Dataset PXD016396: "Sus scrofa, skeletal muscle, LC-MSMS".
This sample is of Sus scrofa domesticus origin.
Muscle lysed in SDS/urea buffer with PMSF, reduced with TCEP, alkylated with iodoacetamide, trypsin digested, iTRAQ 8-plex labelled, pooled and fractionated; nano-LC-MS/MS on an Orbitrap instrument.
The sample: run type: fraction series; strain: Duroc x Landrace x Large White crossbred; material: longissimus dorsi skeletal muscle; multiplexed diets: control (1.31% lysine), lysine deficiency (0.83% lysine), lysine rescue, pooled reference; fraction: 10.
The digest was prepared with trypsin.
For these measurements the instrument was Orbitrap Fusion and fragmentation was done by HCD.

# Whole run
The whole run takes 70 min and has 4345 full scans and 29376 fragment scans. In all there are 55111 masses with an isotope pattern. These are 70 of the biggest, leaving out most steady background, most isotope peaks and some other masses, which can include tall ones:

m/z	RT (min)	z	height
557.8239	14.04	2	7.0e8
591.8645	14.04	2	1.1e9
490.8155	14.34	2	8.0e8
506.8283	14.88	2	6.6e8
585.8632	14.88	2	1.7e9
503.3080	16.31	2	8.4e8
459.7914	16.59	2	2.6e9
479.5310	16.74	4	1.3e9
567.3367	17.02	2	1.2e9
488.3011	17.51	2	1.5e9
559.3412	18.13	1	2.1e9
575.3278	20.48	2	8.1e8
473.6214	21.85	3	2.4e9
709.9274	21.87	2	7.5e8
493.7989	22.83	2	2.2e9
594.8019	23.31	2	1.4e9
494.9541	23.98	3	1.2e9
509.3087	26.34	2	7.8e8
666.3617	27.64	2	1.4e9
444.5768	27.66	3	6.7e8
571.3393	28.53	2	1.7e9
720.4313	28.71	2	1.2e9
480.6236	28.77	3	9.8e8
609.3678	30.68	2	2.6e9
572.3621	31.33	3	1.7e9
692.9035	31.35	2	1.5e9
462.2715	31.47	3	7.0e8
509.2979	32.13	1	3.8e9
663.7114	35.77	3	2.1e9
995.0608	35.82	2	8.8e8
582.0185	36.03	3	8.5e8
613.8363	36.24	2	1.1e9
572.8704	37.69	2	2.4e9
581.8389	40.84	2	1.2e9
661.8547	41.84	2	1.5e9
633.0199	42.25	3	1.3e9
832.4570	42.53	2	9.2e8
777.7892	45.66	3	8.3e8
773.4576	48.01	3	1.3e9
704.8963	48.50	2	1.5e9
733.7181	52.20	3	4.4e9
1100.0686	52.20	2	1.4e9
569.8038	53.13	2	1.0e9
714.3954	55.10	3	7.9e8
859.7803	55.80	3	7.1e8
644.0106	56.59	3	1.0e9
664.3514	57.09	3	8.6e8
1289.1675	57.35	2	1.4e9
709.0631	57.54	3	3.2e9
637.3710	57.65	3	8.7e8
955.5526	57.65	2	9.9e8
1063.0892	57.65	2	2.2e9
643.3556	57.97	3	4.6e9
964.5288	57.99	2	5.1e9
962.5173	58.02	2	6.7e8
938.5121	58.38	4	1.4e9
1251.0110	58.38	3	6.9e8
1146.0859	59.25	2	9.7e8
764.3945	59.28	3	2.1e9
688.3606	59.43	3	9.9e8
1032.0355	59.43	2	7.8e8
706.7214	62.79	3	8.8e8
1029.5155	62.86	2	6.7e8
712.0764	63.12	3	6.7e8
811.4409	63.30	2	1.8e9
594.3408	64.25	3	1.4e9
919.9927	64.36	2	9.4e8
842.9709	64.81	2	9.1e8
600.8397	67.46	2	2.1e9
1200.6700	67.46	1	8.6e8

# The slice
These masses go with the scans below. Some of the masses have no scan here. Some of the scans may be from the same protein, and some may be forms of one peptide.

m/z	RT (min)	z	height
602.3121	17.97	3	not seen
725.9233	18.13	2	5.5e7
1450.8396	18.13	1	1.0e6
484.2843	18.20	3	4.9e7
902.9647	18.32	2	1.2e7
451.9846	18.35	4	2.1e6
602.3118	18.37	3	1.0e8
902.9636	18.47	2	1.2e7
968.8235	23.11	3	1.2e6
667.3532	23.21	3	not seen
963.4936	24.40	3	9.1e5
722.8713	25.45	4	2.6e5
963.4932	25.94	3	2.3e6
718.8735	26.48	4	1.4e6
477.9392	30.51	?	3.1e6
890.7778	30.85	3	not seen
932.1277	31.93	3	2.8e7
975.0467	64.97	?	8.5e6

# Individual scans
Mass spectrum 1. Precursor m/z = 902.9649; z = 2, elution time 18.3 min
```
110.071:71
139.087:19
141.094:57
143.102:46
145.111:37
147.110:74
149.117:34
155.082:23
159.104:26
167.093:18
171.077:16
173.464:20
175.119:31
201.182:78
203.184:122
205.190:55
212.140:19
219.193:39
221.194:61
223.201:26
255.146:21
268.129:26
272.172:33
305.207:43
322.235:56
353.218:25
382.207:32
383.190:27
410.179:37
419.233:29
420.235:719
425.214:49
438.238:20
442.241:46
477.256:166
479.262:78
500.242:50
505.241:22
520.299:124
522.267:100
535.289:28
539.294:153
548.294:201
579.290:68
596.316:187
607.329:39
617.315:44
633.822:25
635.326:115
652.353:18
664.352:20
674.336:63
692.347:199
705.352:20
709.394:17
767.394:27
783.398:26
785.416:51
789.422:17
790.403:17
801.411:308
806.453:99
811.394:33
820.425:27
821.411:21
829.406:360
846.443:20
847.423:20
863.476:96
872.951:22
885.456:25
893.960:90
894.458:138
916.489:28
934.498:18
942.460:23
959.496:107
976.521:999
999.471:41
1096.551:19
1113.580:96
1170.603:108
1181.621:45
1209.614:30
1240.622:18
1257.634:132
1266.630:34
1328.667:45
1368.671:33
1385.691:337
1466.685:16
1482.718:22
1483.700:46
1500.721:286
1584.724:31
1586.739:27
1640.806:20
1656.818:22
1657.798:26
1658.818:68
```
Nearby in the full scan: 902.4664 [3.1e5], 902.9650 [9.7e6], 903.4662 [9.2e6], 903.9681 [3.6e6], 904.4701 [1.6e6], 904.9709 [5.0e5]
Candidate: (itraq8)-DGASGHP(ox)GPIGPP(ox)GPR - 0.75 / something else - 0.25
Source protein: Collagen type III alpha 1 chain (COL3A1, A0A8D2BLC3), if the peptide is right
Annotation: 976.52 (y10) | 420.24 (b1) | 829.41 (b6) | 1385.69 (y15) | 801.41 (a6) | 548.29 (b3) | 692.35 (b5) | 596.32 (y6) | 477.26 (b2) | 539.29 (y5) | 894.46 (precursor-NH3++) | 1257.63 (y13) | 520.30 (a3) | 635.33 (b4) | 1170.60 (y12) | 959.50 (y10-NH3) | 522.27 (y5-NH3) | 806.45 (y8) | 1113.58 (y11) | 863.48 (y9) | 893.96 (precursor-H2O++) | 110.07 (imm(H)) | 579.29 (y6-NH3) | 674.34 (b5-H2O) | 500.24 (b8++) | 425.21 (y4-NH3) | 442.24 (y4) | 1181.62 (a10) | 1328.67 (y14) | 617.32 (b4-H2O) | 999.47 (b8) | 1266.63 (b11) | 811.39 (b6-H2O) | 1368.67 (y15-NH3) | 272.17 (y2) | 175.12 (y1) | 1209.61 (b10) | 535.29 (int P(ox)GPIGP) | 767.39 (b14++) | 268.13 (int P(ox)GP) | 633.82 (b11++) | 942.46 (b7) | 155.08 (int GP) | 255.15 (y2-NH3) | 846.44 (y9-NH3) | 664.35 (a5) | 1240.62 (y13-NH3) | 789.42 (y8-NH3) | 709.39 (y7) | 171.08 (int P(ox)G)

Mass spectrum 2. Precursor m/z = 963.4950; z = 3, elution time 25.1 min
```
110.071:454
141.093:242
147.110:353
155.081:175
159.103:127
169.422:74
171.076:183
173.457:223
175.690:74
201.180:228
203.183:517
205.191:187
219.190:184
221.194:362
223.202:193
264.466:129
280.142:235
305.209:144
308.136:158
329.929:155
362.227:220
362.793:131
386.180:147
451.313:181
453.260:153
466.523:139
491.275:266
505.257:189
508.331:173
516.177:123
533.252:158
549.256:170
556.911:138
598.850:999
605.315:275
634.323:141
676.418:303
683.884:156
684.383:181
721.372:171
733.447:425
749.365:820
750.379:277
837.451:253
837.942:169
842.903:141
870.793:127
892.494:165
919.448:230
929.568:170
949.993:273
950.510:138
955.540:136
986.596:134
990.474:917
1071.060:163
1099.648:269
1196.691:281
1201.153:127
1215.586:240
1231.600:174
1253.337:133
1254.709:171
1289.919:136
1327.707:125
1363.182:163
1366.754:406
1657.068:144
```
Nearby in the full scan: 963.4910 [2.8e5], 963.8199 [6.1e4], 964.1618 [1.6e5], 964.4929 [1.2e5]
Candidate: (itraq8)-GENGSP(ox)GAPGAP(ox)GHP(ox)GPP(ox)GPVGPAGK(itraq8) - 0.70 / something else - 0.30
Source protein: Collagen type III alpha 1 chain (COL3A1, A0A8D2BLC3), if the peptide is right
Annotation: 598.85 (y10++) | 990.47 (b8) | 749.37 (b5) | 110.07 (imm(H)) | 733.45 (y5) | 1366.75 (y12) | 676.42 (y4) | 1196.69 (y10) | 605.32 (b3) | 949.99 (y18++) | 1099.65 (y9) | 491.28 (b2) | 837.45 (y15++) | 1215.59 (b11) | 919.45 (b7) | 171.08 (int P(ox)G) | 684.38 (y12++ M+1) | 451.31 (y1) | 155.08 (int PG) | 508.33 (y2) | 721.37 (a5) | 929.57 (y7) | 308.14 (int P(ox)GH) | 683.88 (y12++) | 305.21 (cleaved tag) | 986.60 (y8)

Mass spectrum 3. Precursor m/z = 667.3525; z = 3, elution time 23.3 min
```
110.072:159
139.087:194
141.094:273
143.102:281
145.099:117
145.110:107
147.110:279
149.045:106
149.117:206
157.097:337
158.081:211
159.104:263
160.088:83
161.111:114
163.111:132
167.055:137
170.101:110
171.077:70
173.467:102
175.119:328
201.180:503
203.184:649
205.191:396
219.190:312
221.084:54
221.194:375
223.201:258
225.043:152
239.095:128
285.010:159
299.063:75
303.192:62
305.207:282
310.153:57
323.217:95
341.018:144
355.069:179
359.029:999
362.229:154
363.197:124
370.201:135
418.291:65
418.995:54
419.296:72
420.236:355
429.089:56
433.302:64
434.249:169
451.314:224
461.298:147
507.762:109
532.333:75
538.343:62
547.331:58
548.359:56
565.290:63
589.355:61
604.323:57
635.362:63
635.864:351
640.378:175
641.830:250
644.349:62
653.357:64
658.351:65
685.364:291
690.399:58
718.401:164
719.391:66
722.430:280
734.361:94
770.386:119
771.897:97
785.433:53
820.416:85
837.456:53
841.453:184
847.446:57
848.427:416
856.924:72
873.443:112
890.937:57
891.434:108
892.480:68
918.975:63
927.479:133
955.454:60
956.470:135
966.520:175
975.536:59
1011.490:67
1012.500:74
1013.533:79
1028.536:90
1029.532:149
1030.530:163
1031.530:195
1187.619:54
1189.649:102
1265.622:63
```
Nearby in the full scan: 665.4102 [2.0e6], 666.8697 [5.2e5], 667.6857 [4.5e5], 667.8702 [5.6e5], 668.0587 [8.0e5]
Candidate: (itraq8)-GVAGEP(ox)GRDGVP(ox)GGP(ox)GLR - 0.70 / something else - 0.30
Source protein: Collagen type III alpha 1 chain (COL3A1, A0A8D2BLC3), if the peptide is right
Annotation: 848.43 (b16-NH3++) | 175.12 (y1) | 685.36 (y7) | 641.83 (y13++) | 841.45 (y9) | 718.40 (b5) | 362.23 (b1) | 461.30 (b2) | 956.47 (y10) | 770.39 (y16++) | 771.90 (b14++) | 532.33 (b3) | 856.92 (b16++) | 658.35 (b11++) | 433.30 (a2) | 1265.62 (y13-NH3) | 589.36 (b4)

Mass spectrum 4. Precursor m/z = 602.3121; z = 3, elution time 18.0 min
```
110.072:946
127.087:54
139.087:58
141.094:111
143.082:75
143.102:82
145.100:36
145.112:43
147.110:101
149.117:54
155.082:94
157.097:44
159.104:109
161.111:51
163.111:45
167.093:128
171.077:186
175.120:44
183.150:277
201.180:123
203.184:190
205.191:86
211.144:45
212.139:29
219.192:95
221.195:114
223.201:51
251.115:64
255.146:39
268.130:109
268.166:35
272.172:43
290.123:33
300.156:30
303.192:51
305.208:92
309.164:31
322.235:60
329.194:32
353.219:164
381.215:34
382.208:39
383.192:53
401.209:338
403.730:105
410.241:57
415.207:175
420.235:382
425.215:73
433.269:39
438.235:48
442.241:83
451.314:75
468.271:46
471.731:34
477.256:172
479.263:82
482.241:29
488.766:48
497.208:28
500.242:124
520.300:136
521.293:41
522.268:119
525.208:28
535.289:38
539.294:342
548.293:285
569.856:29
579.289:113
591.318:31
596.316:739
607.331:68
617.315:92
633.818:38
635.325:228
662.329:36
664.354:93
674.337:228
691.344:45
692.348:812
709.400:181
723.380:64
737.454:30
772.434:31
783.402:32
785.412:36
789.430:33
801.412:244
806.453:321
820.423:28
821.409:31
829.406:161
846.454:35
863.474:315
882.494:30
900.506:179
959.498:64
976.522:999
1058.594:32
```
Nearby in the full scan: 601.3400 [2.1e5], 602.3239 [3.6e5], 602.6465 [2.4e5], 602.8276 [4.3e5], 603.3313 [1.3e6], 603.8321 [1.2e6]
Candidate: (itraq8)-DGASGHP(ox)GPIGPP(ox)GPR - 0.90
Source protein: Collagen type III alpha 1 chain (COL3A1, A0A8D2BLC3)
Annotation: 976.52 (y10) | 110.07 (imm(H)) | 692.35 (b5) | 596.32 (y6) | 420.24 (b1) | 539.29 (y5) | 806.45 (y8) | 863.47 (y9) | 548.29 (b3) | 183.15 (int PI-CO) | 801.41 (a6) | 635.33 (b4) | 674.34 (b5-H2O) | 171.08 (int P(ox)G) | 709.40 (y7) | 415.21 (b6++) | 477.26 (b2) | 829.41 (b6) | 520.30 (a3) | 500.24 (b8++) | 522.27 (y5-NH3) | 579.29 (y6-NH3) | 268.13 (int P(ox)GP) | 403.73 (y8++) | 155.08 (int GP) | 664.35 (a5) | 617.32 (b4-H2O) | 442.24 (y4) | 143.08 (int P(ox)G-CO) | 425.22 (y4-NH3) | 607.33 (a4) | 251.12 (int HP(ox)) | 959.50 (y10-NH3) | 127.09 (int GP-CO) | 488.77 (y10++) | 438.24 (int P(ox)GPIG) | 211.14 (int PI) | 175.12 (y1) | 272.17 (y2) | 255.15 (y2-NH3) | 535.29 (int P(ox)GPIGP) | 633.82 (b11++) | 268.17 (int GPI) | 846.45 (y9-NH3) | 471.73 (b7++) | 381.22 (int P(ox)GPI) | 789.43 (y8-NH3) | 329.19 (y3)

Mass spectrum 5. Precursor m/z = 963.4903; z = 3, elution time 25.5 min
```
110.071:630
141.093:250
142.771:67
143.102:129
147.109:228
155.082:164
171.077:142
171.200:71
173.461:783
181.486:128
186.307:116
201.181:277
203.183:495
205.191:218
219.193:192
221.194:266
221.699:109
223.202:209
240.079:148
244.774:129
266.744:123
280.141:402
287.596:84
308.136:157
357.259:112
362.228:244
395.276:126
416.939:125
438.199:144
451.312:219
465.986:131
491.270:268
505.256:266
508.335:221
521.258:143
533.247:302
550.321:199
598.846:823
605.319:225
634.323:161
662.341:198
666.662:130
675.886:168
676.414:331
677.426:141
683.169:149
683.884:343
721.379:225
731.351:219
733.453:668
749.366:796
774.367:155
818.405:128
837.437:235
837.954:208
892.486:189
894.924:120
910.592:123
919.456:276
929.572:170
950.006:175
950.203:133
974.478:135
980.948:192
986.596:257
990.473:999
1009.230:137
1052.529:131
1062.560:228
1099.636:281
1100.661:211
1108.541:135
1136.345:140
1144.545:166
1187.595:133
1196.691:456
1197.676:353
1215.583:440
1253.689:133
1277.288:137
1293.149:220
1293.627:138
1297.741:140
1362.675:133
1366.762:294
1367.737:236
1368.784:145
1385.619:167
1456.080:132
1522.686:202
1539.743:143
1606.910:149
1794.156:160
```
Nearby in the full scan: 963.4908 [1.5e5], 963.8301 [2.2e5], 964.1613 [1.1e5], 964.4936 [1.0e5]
Candidate: (itraq8)-GENGSP(ox)GAPGAP(ox)GHP(ox)GPP(ox)GPVGPAGK(itraq8) - 0.70 / something else - 0.30
Source protein: Collagen type III alpha 1 chain (COL3A1, A0A8D2BLC3), if the peptide is right
Annotation: 990.47 (b8) | 598.85 (y10++) | 749.37 (b5) | 733.45 (y5) | 110.07 (imm(H)) | 1196.69 (y10) | 1215.58 (b11) | 683.88 (y12++) | 676.41 (y4) | 533.25 (int PGAP(ox)GH) | 1366.76 (y12) | 1099.64 (y9) | 919.46 (b7) | 491.27 (b2) | 986.60 (y8) | 362.23 (b1) | 837.44 (y15++) | 721.38 (a5) | 605.32 (b3) | 508.34 (y2) | 731.35 (b5-H2O) | 451.31 (y1) | 1522.69 (b14) | 550.32 (y9++) | 662.34 (b4) | 950.01 (y18++) | 929.57 (y7) | 1144.55 (b10) | 155.08 (int PG) | 308.14 (int P(ox)GH) | 438.20 (int P(ox)GPP(ox)G) | 171.08 (int P(ox)G) | 1253.69 (y11) | 1187.60 (a11)

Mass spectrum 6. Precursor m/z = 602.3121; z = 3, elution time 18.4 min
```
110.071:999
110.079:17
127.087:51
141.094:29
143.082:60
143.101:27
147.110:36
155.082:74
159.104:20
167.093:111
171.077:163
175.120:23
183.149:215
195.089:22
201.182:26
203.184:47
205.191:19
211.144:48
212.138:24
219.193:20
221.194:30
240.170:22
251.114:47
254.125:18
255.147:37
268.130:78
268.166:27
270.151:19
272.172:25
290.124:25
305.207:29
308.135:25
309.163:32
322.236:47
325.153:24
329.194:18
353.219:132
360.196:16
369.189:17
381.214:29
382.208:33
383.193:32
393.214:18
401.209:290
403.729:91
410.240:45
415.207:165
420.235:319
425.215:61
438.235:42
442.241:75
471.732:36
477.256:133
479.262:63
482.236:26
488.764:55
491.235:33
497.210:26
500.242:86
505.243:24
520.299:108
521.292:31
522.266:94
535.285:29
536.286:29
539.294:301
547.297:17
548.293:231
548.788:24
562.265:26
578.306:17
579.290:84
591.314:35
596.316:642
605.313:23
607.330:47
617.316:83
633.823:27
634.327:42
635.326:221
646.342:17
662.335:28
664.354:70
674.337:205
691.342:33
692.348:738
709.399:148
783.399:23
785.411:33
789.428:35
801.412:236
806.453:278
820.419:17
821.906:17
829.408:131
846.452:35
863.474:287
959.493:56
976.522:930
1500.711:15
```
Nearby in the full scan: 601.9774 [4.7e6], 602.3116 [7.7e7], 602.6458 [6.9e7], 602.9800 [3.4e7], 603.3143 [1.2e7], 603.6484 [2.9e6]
The same precursor as scan 4 and at about the same time. Shared peaks include scan 4's y5, y6, y7, y8, y8++, y9, y10 and y10++.
Candidate: (itraq8)-DGASGHP(ox)GPIGPP(ox)GPR - 0.90
Source protein: Collagen type III alpha 1 chain (COL3A1, A0A8D2BLC3)
Annotation: 110.07 (imm(H)) | 976.52 (y10) | 692.35 (b5) | 596.32 (y6) | 420.24 (b1) | 539.29 (y5) | 863.47 (y9) | 806.45 (y8) | 801.41 (a6) | 548.29 (b3) | 635.33 (b4) | 183.15 (int PI-CO) | 674.34 (b5-H2O) | 415.21 (b6++) | 171.08 (int P(ox)G) | 709.40 (y7) | 477.26 (b2) | 829.41 (b6) | 167.09 (int GH-CO) | 520.30 (a3) | 522.27 (y5-NH3) | 403.73 (y8++) | 500.24 (b8++) | 579.29 (y6-NH3) | 617.32 (b4-H2O) | 268.13 (int P(ox)GP) | 442.24 (y4) | 155.08 (int GP) | 664.35 (a5) | 425.22 (y4-NH3) | 143.08 (int P(ox)G-CO) | 959.49 (y10-NH3) | 488.76 (y10++) | 127.09 (int GP-CO) | 211.14 (int PI) | 251.11 (int HP(ox)) | 438.24 (int P(ox)GPIG) | 634.33 (b11++ M+1) | 255.15 (y2-NH3) | 471.73 (b7++) | 846.45 (y9-NH3) | 789.43 (y8-NH3) | 491.24 (b8-H2O++) | 535.29 (int P(ox)GPIGP) | 381.21 (int P(ox)GPI) | 633.82 (b11++) | 268.17 (int GPI) | 272.17 (y2) | 308.14 (int GHP(ox)) | 325.15 (int GPP(ox)G) | 605.31 (b10++) | 175.12 (y1) | 195.09 (int GH) | 270.15 (y5++) | 329.19 (y3)

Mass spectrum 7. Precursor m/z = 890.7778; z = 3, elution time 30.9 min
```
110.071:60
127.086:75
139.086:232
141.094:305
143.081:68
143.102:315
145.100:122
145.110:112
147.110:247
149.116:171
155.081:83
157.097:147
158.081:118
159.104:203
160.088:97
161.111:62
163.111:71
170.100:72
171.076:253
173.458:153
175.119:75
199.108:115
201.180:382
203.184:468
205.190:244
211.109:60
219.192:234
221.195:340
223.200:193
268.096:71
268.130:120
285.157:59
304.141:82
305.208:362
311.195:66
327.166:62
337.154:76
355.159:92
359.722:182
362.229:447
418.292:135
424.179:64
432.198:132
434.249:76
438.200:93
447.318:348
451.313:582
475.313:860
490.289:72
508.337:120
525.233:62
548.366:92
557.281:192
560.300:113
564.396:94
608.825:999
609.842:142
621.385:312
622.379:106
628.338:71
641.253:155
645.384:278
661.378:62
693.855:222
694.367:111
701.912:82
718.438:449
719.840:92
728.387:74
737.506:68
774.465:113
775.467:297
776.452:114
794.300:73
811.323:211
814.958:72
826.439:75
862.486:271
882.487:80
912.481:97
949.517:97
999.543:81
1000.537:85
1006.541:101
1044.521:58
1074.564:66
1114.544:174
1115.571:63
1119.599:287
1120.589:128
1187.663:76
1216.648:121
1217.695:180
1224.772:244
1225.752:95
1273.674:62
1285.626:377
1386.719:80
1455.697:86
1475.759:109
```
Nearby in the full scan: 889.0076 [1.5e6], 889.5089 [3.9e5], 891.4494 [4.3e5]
Candidate: (itraq8)-GLP(ox)GPP(ox)GSNGNP(ox)GPP(ox)GSSGPP(ox)GK(itraq8) - 0.35 / something else - 0.65
Source protein: Collagen type III alpha 1 chain (COL3A1, A0A8D2BLC3), if the peptide is right
Annotation: 608.83 (y10++) | 475.31 (b2) | 451.31 (y1) | 718.44 (y4) | 362.23 (b1) | 447.32 (a2) | 621.39 (y3) | 775.47 (y5) | 1119.60 (y9) | 645.38 (b4) | 862.49 (y6) | 693.86 (y12++) | 359.72 (y4++) | 1216.65 (y10) | 508.34 (y2) | 268.13 (int P(ox)GP) | 560.30 (y9++) | 1006.54 (y8) | 949.52 (y7) | 355.16 (int PP(ox)GS) | 999.54 (b8) | 1386.72 (y12) | 628.34 (y11-H2O++) | 311.20 (y3++) | 1273.67 (y11)

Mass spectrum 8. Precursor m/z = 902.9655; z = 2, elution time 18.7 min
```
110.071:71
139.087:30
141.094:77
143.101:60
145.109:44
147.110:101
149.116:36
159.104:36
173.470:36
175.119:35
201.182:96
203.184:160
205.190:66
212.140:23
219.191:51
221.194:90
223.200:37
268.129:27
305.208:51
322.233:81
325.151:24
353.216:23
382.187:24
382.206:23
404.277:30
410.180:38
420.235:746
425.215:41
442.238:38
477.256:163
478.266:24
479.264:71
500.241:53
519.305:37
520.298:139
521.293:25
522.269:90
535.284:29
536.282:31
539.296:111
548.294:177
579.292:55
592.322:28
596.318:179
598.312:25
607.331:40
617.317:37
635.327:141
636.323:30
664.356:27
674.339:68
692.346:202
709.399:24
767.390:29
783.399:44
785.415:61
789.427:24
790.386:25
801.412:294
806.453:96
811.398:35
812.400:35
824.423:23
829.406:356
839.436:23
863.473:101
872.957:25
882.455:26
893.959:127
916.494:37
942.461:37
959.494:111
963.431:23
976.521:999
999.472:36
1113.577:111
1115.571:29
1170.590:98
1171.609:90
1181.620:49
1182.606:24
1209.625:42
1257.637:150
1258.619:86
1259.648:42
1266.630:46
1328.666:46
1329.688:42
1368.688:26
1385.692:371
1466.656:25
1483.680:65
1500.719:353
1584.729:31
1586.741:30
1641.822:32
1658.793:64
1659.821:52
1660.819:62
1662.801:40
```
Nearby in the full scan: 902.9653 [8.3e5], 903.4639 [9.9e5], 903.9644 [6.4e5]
The same neutral mass as scan 4, in a different charge state. Recurring here: that scan's y1, y4, y5, y6, y7, y8, y9 and y10.
Candidate: (itraq8)-DGASGHP(ox)GPIGPP(ox)GPR - 0.70 / something else - 0.30
Source protein: Collagen type III alpha 1 chain (COL3A1, A0A8D2BLC3), if the peptide is right
Annotation: 976.52 (y10) | 420.24 (b1) | 1385.69 (y15) | 829.41 (b6) | 801.41 (a6) | 692.35 (b5) | 596.32 (y6) | 548.29 (b3) | 477.26 (b2) | 1257.64 (y13) | 635.33 (b4) | 520.30 (a3) | 893.96 (precursor-H2O++) | 539.30 (y5) | 1113.58 (y11) | 959.49 (y10-NH3) | 863.47 (y9) | 1170.59 (y12) | 806.45 (y8) | 522.27 (y5-NH3) | 110.07 (imm(H)) | 674.34 (b5-H2O) | 579.29 (y6-NH3) | 500.24 (b8++) | 1181.62 (a10) | 1266.63 (b11) | 1328.67 (y14) | 1209.63 (b10) | 425.22 (y4-NH3) | 607.33 (a4) | 442.24 (y4) | 617.32 (b4-H2O) | 942.46 (b7) | 999.47 (b8) | 812.40 (b6-H2O M+1) | 811.40 (b6-H2O) | 175.12 (y1) | 767.39 (b14++) | 535.28 (int P(ox)GPIGP) | 664.36 (a5) | 268.13 (int P(ox)GP) | 1368.69 (y15-NH3) | 789.43 (y8-NH3) | 478.27 (int PIGPP(ox)) | 325.15 (int GPP(ox)G) | 709.40 (y7)

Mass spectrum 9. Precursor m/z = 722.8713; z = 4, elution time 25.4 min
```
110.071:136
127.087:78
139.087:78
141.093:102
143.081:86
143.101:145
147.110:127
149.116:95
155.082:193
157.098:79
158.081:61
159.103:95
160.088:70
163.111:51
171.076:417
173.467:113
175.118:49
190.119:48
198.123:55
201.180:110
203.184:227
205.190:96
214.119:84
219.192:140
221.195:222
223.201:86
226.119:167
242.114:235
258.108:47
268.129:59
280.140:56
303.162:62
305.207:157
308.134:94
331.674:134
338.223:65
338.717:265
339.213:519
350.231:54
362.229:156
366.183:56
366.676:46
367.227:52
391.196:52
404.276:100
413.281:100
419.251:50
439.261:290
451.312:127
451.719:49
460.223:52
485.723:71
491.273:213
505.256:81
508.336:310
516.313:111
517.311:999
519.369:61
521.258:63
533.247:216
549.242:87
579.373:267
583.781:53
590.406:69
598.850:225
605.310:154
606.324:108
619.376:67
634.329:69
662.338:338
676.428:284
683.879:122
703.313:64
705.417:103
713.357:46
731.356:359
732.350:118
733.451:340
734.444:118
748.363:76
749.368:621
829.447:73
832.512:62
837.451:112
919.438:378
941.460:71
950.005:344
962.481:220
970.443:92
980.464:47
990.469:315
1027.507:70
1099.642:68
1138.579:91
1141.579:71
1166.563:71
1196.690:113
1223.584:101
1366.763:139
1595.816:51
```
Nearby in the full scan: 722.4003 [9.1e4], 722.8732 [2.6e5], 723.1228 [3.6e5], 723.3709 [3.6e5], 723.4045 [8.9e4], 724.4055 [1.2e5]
Candidate: (itraq8)-GENGSP(ox)GAP(ox)GAPGHP(ox)GPP(ox)GPVGPAGK(itraq8) - 0.50 / (itraq8)-GENGSP(ox)GAPGAP(ox)GHP(ox)GPP(ox)GPVGPAGK(itraq8) - 0.20 / something else - 0.30
Too few site-determining ions to place the modification firmly.
Source protein: Collagen type III alpha 1 chain (COL3A1, A0A8D2BLC3), if the peptide is right
Annotation for the leading candidate: 749.37 (b5) | 919.44 (b7) | 731.36 (b5-H2O) | 950.01 (y18++) | 733.45 (y5) | 662.34 (b4) | 990.47 (b8) | 508.34 (y2) | 676.43 (y4) | 579.37 (y3) | 338.72 (y4++) | 242.11 (int P(ox)GA) | 598.85 (y10++) | 962.48 (a8) | 533.25 (int P(ox)GAPGH) | 491.27 (b2) | 226.12 (int GAP) | 362.23 (b1) | 605.31 (b3) | 1366.76 (y12) | 110.07 (imm(H)) | 451.31 (y1) | 683.88 (y12++) | 732.35 (b5-NH3) | 1196.69 (y10) | 308.13 (int GHP(ox)) | 829.45 (y15++) | 1099.64 (y9) | 832.51 (y6) | 268.13 (int P(ox)GP) | 367.23 (y5++) | 980.46 (b19++) | 258.11 (int GSP(ox))

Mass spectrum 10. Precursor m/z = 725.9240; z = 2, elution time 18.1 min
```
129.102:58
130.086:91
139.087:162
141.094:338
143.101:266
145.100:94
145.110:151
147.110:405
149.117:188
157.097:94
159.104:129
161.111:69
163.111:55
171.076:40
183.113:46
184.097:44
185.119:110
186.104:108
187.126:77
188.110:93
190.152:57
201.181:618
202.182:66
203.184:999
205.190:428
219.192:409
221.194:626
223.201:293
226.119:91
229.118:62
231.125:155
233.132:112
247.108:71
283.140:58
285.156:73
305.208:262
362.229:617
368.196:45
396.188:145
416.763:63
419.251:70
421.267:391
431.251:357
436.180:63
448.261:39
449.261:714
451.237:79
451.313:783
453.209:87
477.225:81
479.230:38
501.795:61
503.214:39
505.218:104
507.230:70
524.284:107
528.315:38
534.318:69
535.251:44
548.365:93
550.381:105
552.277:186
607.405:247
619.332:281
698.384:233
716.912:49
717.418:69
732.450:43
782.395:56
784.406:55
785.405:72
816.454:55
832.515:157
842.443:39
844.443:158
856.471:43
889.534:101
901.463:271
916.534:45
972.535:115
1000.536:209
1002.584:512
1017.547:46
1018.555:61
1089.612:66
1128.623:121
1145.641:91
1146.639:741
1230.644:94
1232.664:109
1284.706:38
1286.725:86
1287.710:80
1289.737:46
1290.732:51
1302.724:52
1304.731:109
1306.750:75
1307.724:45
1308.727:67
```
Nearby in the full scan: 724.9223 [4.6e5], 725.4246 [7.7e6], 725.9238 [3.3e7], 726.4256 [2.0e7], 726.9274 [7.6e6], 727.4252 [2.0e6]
Candidate: (itraq8)-GSP(ox)GPQGVK(itraq8) - 0.90
Source protein: Collagen type III alpha 1 chain (COL3A1, A0A8D2BLC3)
Annotation: 451.31 (y1) | 449.26 (b2) | 362.23 (b1) | 1002.58 (y7) | 421.27 (a2) | 431.25 (b2-H2O) | 619.33 (b4) | 901.46 (b7) | 607.41 (y3) | 698.38 (b5-H2O) | 1000.54 (b8) | 552.28 (int P(ox)GPQGV) | 844.44 (b6) | 832.52 (y5) | 396.19 (int P(ox)GPQ) | 972.54 (a8) | 550.38 (y2) | 889.53 (y6) | 453.21 (int P(ox)GPQG) | 285.16 (int QGV) | 534.32 (a3) | 717.42 (precursor-NH3++) | 1089.61 (y8) | 416.76 (y5++) | 501.80 (y7++) | 283.14 (int GPQ) | 716.91 (precursor-H2O++)

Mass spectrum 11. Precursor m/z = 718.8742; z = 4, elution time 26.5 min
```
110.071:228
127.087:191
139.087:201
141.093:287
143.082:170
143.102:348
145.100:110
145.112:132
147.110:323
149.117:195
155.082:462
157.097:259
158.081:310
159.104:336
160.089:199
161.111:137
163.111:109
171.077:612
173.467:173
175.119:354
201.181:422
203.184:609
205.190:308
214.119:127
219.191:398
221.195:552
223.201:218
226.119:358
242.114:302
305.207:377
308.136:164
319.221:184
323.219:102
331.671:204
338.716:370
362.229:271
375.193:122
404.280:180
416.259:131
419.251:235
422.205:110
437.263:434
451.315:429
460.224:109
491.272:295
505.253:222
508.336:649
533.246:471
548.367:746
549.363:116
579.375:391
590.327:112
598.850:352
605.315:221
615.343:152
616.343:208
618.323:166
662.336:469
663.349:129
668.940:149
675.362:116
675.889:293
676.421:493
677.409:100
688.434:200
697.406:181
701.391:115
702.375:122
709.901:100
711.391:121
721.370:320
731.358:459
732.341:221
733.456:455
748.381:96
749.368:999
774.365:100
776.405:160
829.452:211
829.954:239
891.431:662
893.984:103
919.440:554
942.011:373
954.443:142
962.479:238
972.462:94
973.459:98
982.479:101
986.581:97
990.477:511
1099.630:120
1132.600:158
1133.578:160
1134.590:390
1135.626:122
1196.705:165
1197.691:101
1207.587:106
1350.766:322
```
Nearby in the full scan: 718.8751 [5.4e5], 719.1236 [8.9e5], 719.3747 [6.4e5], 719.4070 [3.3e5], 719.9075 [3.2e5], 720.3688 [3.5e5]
Candidate: (itraq8)-GENGSP(ox)GAPGAP(ox)GHPGPP(ox)GPVGPAGK(itraq8) - 0.60 / (itraq8)-GENGSP(ox)GAP(ox)GAPGHPGPP(ox)GPVGPAGK(itraq8) - 0.05 / something else - 0.35
Too few site-determining ions to place the modification firmly.
Source protein: Collagen type III alpha 1 chain (COL3A1, A0A8D2BLC3), if the peptide is right
Annotation for the leading candidate: 749.37 (b5) | 508.34 (y2) | 919.44 (b7) | 990.48 (b8) | 676.42 (y4) | 533.25 (int PGAP(ox)GH) | 662.34 (b4) | 731.36 (b5-H2O) | 733.46 (y5) | 451.32 (y1) | 579.38 (y3) | 1134.59 (y23++) | 942.01 (y18++) | 338.72 (y4++) | 226.12 (int GAP) | 598.85 (y10++) | 1350.77 (y12) | 242.11 (int P(ox)GA) | 491.27 (b2) | 675.89 (y12++) | 362.23 (b1) | 829.95 (y15++ M+1) | 962.48 (a8) | 110.07 (imm(H)) | 732.34 (b5-NH3) | 605.32 (b3) | 829.45 (y15++) | 1196.71 (y10) | 308.14 (int P(ox)GH) | 1099.63 (y9) | 590.33 (y10-NH3++) | 422.21 (int PGPP(ox)G) | 973.46 (b8-NH3) | 986.58 (y8) | 972.46 (b19++)

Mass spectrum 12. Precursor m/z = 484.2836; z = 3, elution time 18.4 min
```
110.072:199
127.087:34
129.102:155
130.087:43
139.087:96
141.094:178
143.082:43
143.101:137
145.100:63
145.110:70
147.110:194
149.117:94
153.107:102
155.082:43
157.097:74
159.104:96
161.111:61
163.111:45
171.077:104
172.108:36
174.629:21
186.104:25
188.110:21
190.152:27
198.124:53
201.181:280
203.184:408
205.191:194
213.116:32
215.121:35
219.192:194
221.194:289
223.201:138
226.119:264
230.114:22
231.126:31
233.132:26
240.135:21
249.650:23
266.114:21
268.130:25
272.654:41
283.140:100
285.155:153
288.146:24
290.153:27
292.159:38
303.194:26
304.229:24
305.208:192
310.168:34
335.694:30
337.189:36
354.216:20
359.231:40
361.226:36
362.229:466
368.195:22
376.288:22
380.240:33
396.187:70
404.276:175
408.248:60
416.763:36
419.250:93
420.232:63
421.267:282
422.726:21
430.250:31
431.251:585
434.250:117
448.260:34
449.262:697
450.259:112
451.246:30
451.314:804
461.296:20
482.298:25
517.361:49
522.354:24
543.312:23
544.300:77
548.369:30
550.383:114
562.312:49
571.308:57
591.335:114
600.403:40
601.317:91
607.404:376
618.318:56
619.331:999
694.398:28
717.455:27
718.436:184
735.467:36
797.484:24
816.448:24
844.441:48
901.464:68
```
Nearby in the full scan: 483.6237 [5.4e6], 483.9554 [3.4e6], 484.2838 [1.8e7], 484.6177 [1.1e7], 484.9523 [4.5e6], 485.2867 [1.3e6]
The same neutral mass as scan 10, in a different charge state and at about the same time. Recurring here: scan 10's b2, b4, b6, b7, y1, y2, y3 and y5++.
Candidate: (itraq8)-GSP(ox)GPQGVK(itraq8) - 0.90
Source protein: Collagen type III alpha 1 chain (COL3A1, A0A8D2BLC3)
Annotation: 619.33 (b4) | 451.31 (y1) | 449.26 (b2) | 431.25 (b2-H2O) | 362.23 (b1) | 607.40 (y3) | 421.27 (a2) | 226.12 (int PQ) | 305.21 (cleaved tag) | 718.44 (y4-NH3) | 129.10 (int GV-CO) | 285.16 (int QGV) | 591.34 (a4) | 550.38 (y2) | 171.08 (int P(ox)G) | 283.14 (int GPQ) | 601.32 (b4-H2O) | 544.30 (b3-H2O) | 157.10 (int GV) | 396.19 (int P(ox)GPQ) | 901.46 (b7) | 408.25 (y5-NH3++) | 198.12 (int PQ-CO) | 562.31 (b3) | 844.44 (b6) | 143.08 (int P(ox)G-CO) | 155.08 (int GP) | 416.76 (y5++) | 735.47 (y4) | 127.09 (int GP-CO) | 717.46 (y4-H2O) | 268.13 (int P(ox)GP) | 816.45 (a6)

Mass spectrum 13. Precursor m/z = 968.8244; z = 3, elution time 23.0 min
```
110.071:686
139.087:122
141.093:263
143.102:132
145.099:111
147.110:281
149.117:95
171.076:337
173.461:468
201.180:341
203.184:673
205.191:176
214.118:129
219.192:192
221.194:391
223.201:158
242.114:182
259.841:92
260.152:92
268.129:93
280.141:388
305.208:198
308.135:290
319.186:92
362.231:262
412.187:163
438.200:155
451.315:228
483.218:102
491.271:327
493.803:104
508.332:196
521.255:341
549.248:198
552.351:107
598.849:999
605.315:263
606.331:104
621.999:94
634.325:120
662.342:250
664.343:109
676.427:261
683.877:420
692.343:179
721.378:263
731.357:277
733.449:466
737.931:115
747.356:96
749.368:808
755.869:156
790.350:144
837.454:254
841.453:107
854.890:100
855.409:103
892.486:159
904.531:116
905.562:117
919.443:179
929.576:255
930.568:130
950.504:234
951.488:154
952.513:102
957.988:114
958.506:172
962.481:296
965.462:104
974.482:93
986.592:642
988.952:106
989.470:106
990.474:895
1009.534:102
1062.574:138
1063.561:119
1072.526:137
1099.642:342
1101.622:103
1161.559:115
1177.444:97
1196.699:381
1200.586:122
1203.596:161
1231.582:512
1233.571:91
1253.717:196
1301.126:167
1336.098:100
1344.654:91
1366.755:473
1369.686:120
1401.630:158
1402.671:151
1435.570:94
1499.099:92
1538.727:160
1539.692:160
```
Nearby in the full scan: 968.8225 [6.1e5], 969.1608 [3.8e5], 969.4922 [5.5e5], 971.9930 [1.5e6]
Candidate: (itraq8)-GENGSP(ox)GAP(ox)GAP(ox)GHP(ox)GPP(ox)GPVGPAGK(itraq8) - 0.70 / something else - 0.30
Source protein: Collagen type III alpha 1 chain (COL3A1, A0A8D2BLC3), if the peptide is right
Annotation: 598.85 (y10++) | 990.47 (b8) | 749.37 (b5) | 110.07 (imm(H)) | 986.59 (y8) | 1231.58 (b11) | 1366.76 (y12) | 733.45 (y5) | 683.88 (y12++) | 1196.70 (y10) | 1099.64 (y9) | 171.08 (int P(ox)G) | 491.27 (b2) | 962.48 (a8) | 308.14 (int P(ox)GH) | 731.36 (b5-H2O) | 721.38 (a5) | 605.32 (b3) | 362.23 (b1) | 676.43 (y4) | 929.58 (y7) | 837.45 (y15++) | 662.34 (b4) | 451.32 (y1) | 1253.72 (y11) | 508.33 (y2) | 242.11 (int P(ox)GA) | 919.44 (b7) | 1538.73 (b14) | 1401.63 (b13) | 438.20 (int P(ox)GPP(ox)G) | 957.99 (y18++) | 493.80 (y8++) | 483.22 (int P(ox)GAP(ox)GA) | 854.89 (b16++) | 268.13 (int P(ox)GP) | 1344.65 (b12)

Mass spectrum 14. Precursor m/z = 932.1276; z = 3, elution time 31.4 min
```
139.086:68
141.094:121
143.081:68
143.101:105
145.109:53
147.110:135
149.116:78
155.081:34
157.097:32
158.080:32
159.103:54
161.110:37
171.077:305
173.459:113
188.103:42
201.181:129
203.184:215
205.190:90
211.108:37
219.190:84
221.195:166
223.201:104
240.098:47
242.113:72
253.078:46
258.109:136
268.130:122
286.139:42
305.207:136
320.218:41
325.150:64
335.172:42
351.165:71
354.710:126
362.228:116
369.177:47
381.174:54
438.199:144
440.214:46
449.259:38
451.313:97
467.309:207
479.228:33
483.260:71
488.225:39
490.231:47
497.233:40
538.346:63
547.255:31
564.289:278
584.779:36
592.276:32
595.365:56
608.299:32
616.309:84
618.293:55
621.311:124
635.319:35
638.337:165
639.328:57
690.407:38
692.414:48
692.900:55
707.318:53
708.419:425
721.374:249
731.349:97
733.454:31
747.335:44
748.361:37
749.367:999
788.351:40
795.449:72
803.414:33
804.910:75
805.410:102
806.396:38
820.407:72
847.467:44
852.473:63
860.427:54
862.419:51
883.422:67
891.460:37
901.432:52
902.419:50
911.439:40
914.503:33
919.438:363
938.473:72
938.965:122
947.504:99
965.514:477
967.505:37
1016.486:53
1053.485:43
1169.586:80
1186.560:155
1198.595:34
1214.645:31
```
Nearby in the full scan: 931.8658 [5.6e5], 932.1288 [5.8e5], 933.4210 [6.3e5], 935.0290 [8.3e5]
Candidate: no peptide assigned

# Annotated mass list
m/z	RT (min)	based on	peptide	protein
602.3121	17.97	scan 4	(itraq8)-DGASGHP(ox)GPIGPP(ox)GPR	COL3A1
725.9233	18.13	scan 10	(itraq8)-GSP(ox)GPQGVK(itraq8)	COL3A1
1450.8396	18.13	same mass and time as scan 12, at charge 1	(itraq8)-GSP(ox)GPQGVK(itraq8)	COL3A1
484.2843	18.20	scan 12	(itraq8)-GSP(ox)GPQGVK(itraq8)	COL3A1
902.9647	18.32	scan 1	(itraq8)-DGASGHP(ox)GPIGPP(ox)GPR (uncertain)	COL3A1, if the peptide is right
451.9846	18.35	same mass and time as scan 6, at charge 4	(itraq8)-DGASGHP(ox)GPIGPP(ox)GPR	COL3A1
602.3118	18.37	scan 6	(itraq8)-DGASGHP(ox)GPIGPP(ox)GPR	COL3A1
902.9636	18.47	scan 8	(itraq8)-DGASGHP(ox)GPIGPP(ox)GPR (uncertain)	COL3A1, if the peptide is right
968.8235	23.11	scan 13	(itraq8)-GENGSP(ox)GAP(ox)GAP(ox)GHP(ox)GPP(ox)GPVGPAGK(itraq8) (uncertain)	COL3A1, if the peptide is right
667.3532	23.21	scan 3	(itraq8)-GVAGEP(ox)GRDGVP(ox)GGP(ox)GLR (uncertain)	COL3A1, if the peptide is right
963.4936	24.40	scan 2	(itraq8)-GENGSP(ox)GAPGAP(ox)GHP(ox)GPP(ox)GPVGPAGK(itraq8) (uncertain)	COL3A1, if the peptide is right
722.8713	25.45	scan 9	(itraq8)-GENGSP(ox)GAP(ox)GAPGHP(ox)GPP(ox)GPVGPAGK(itraq8) (only a guess)	COL3A1, if the peptide is right
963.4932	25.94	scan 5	(itraq8)-GENGSP(ox)GAPGAP(ox)GHP(ox)GPP(ox)GPVGPAGK(itraq8) (uncertain)	COL3A1, if the peptide is right
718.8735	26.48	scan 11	(itraq8)-GENGSP(ox)GAPGAP(ox)GHPGPP(ox)GPVGPAGK(itraq8) (uncertain)	COL3A1, if the peptide is right
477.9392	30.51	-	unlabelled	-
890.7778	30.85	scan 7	(itraq8)-GLP(ox)GPP(ox)GSNGNP(ox)GPP(ox)GSSGPP(ox)GK(itraq8) (only a guess)	COL3A1, if the peptide is right
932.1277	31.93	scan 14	unlabelled	-
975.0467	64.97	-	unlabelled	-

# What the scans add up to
- Scans 4, 6, 10 and 12: 2 peptides of Collagen type III alpha 1 chain (COL3A1, A0A8D2BLC3). These scans cover residues 975-983 and 1157-1172 of its 1471 residues. Scans 1, 2, 3, 5, 7, 8, 9, 11 and 13 may belong here too.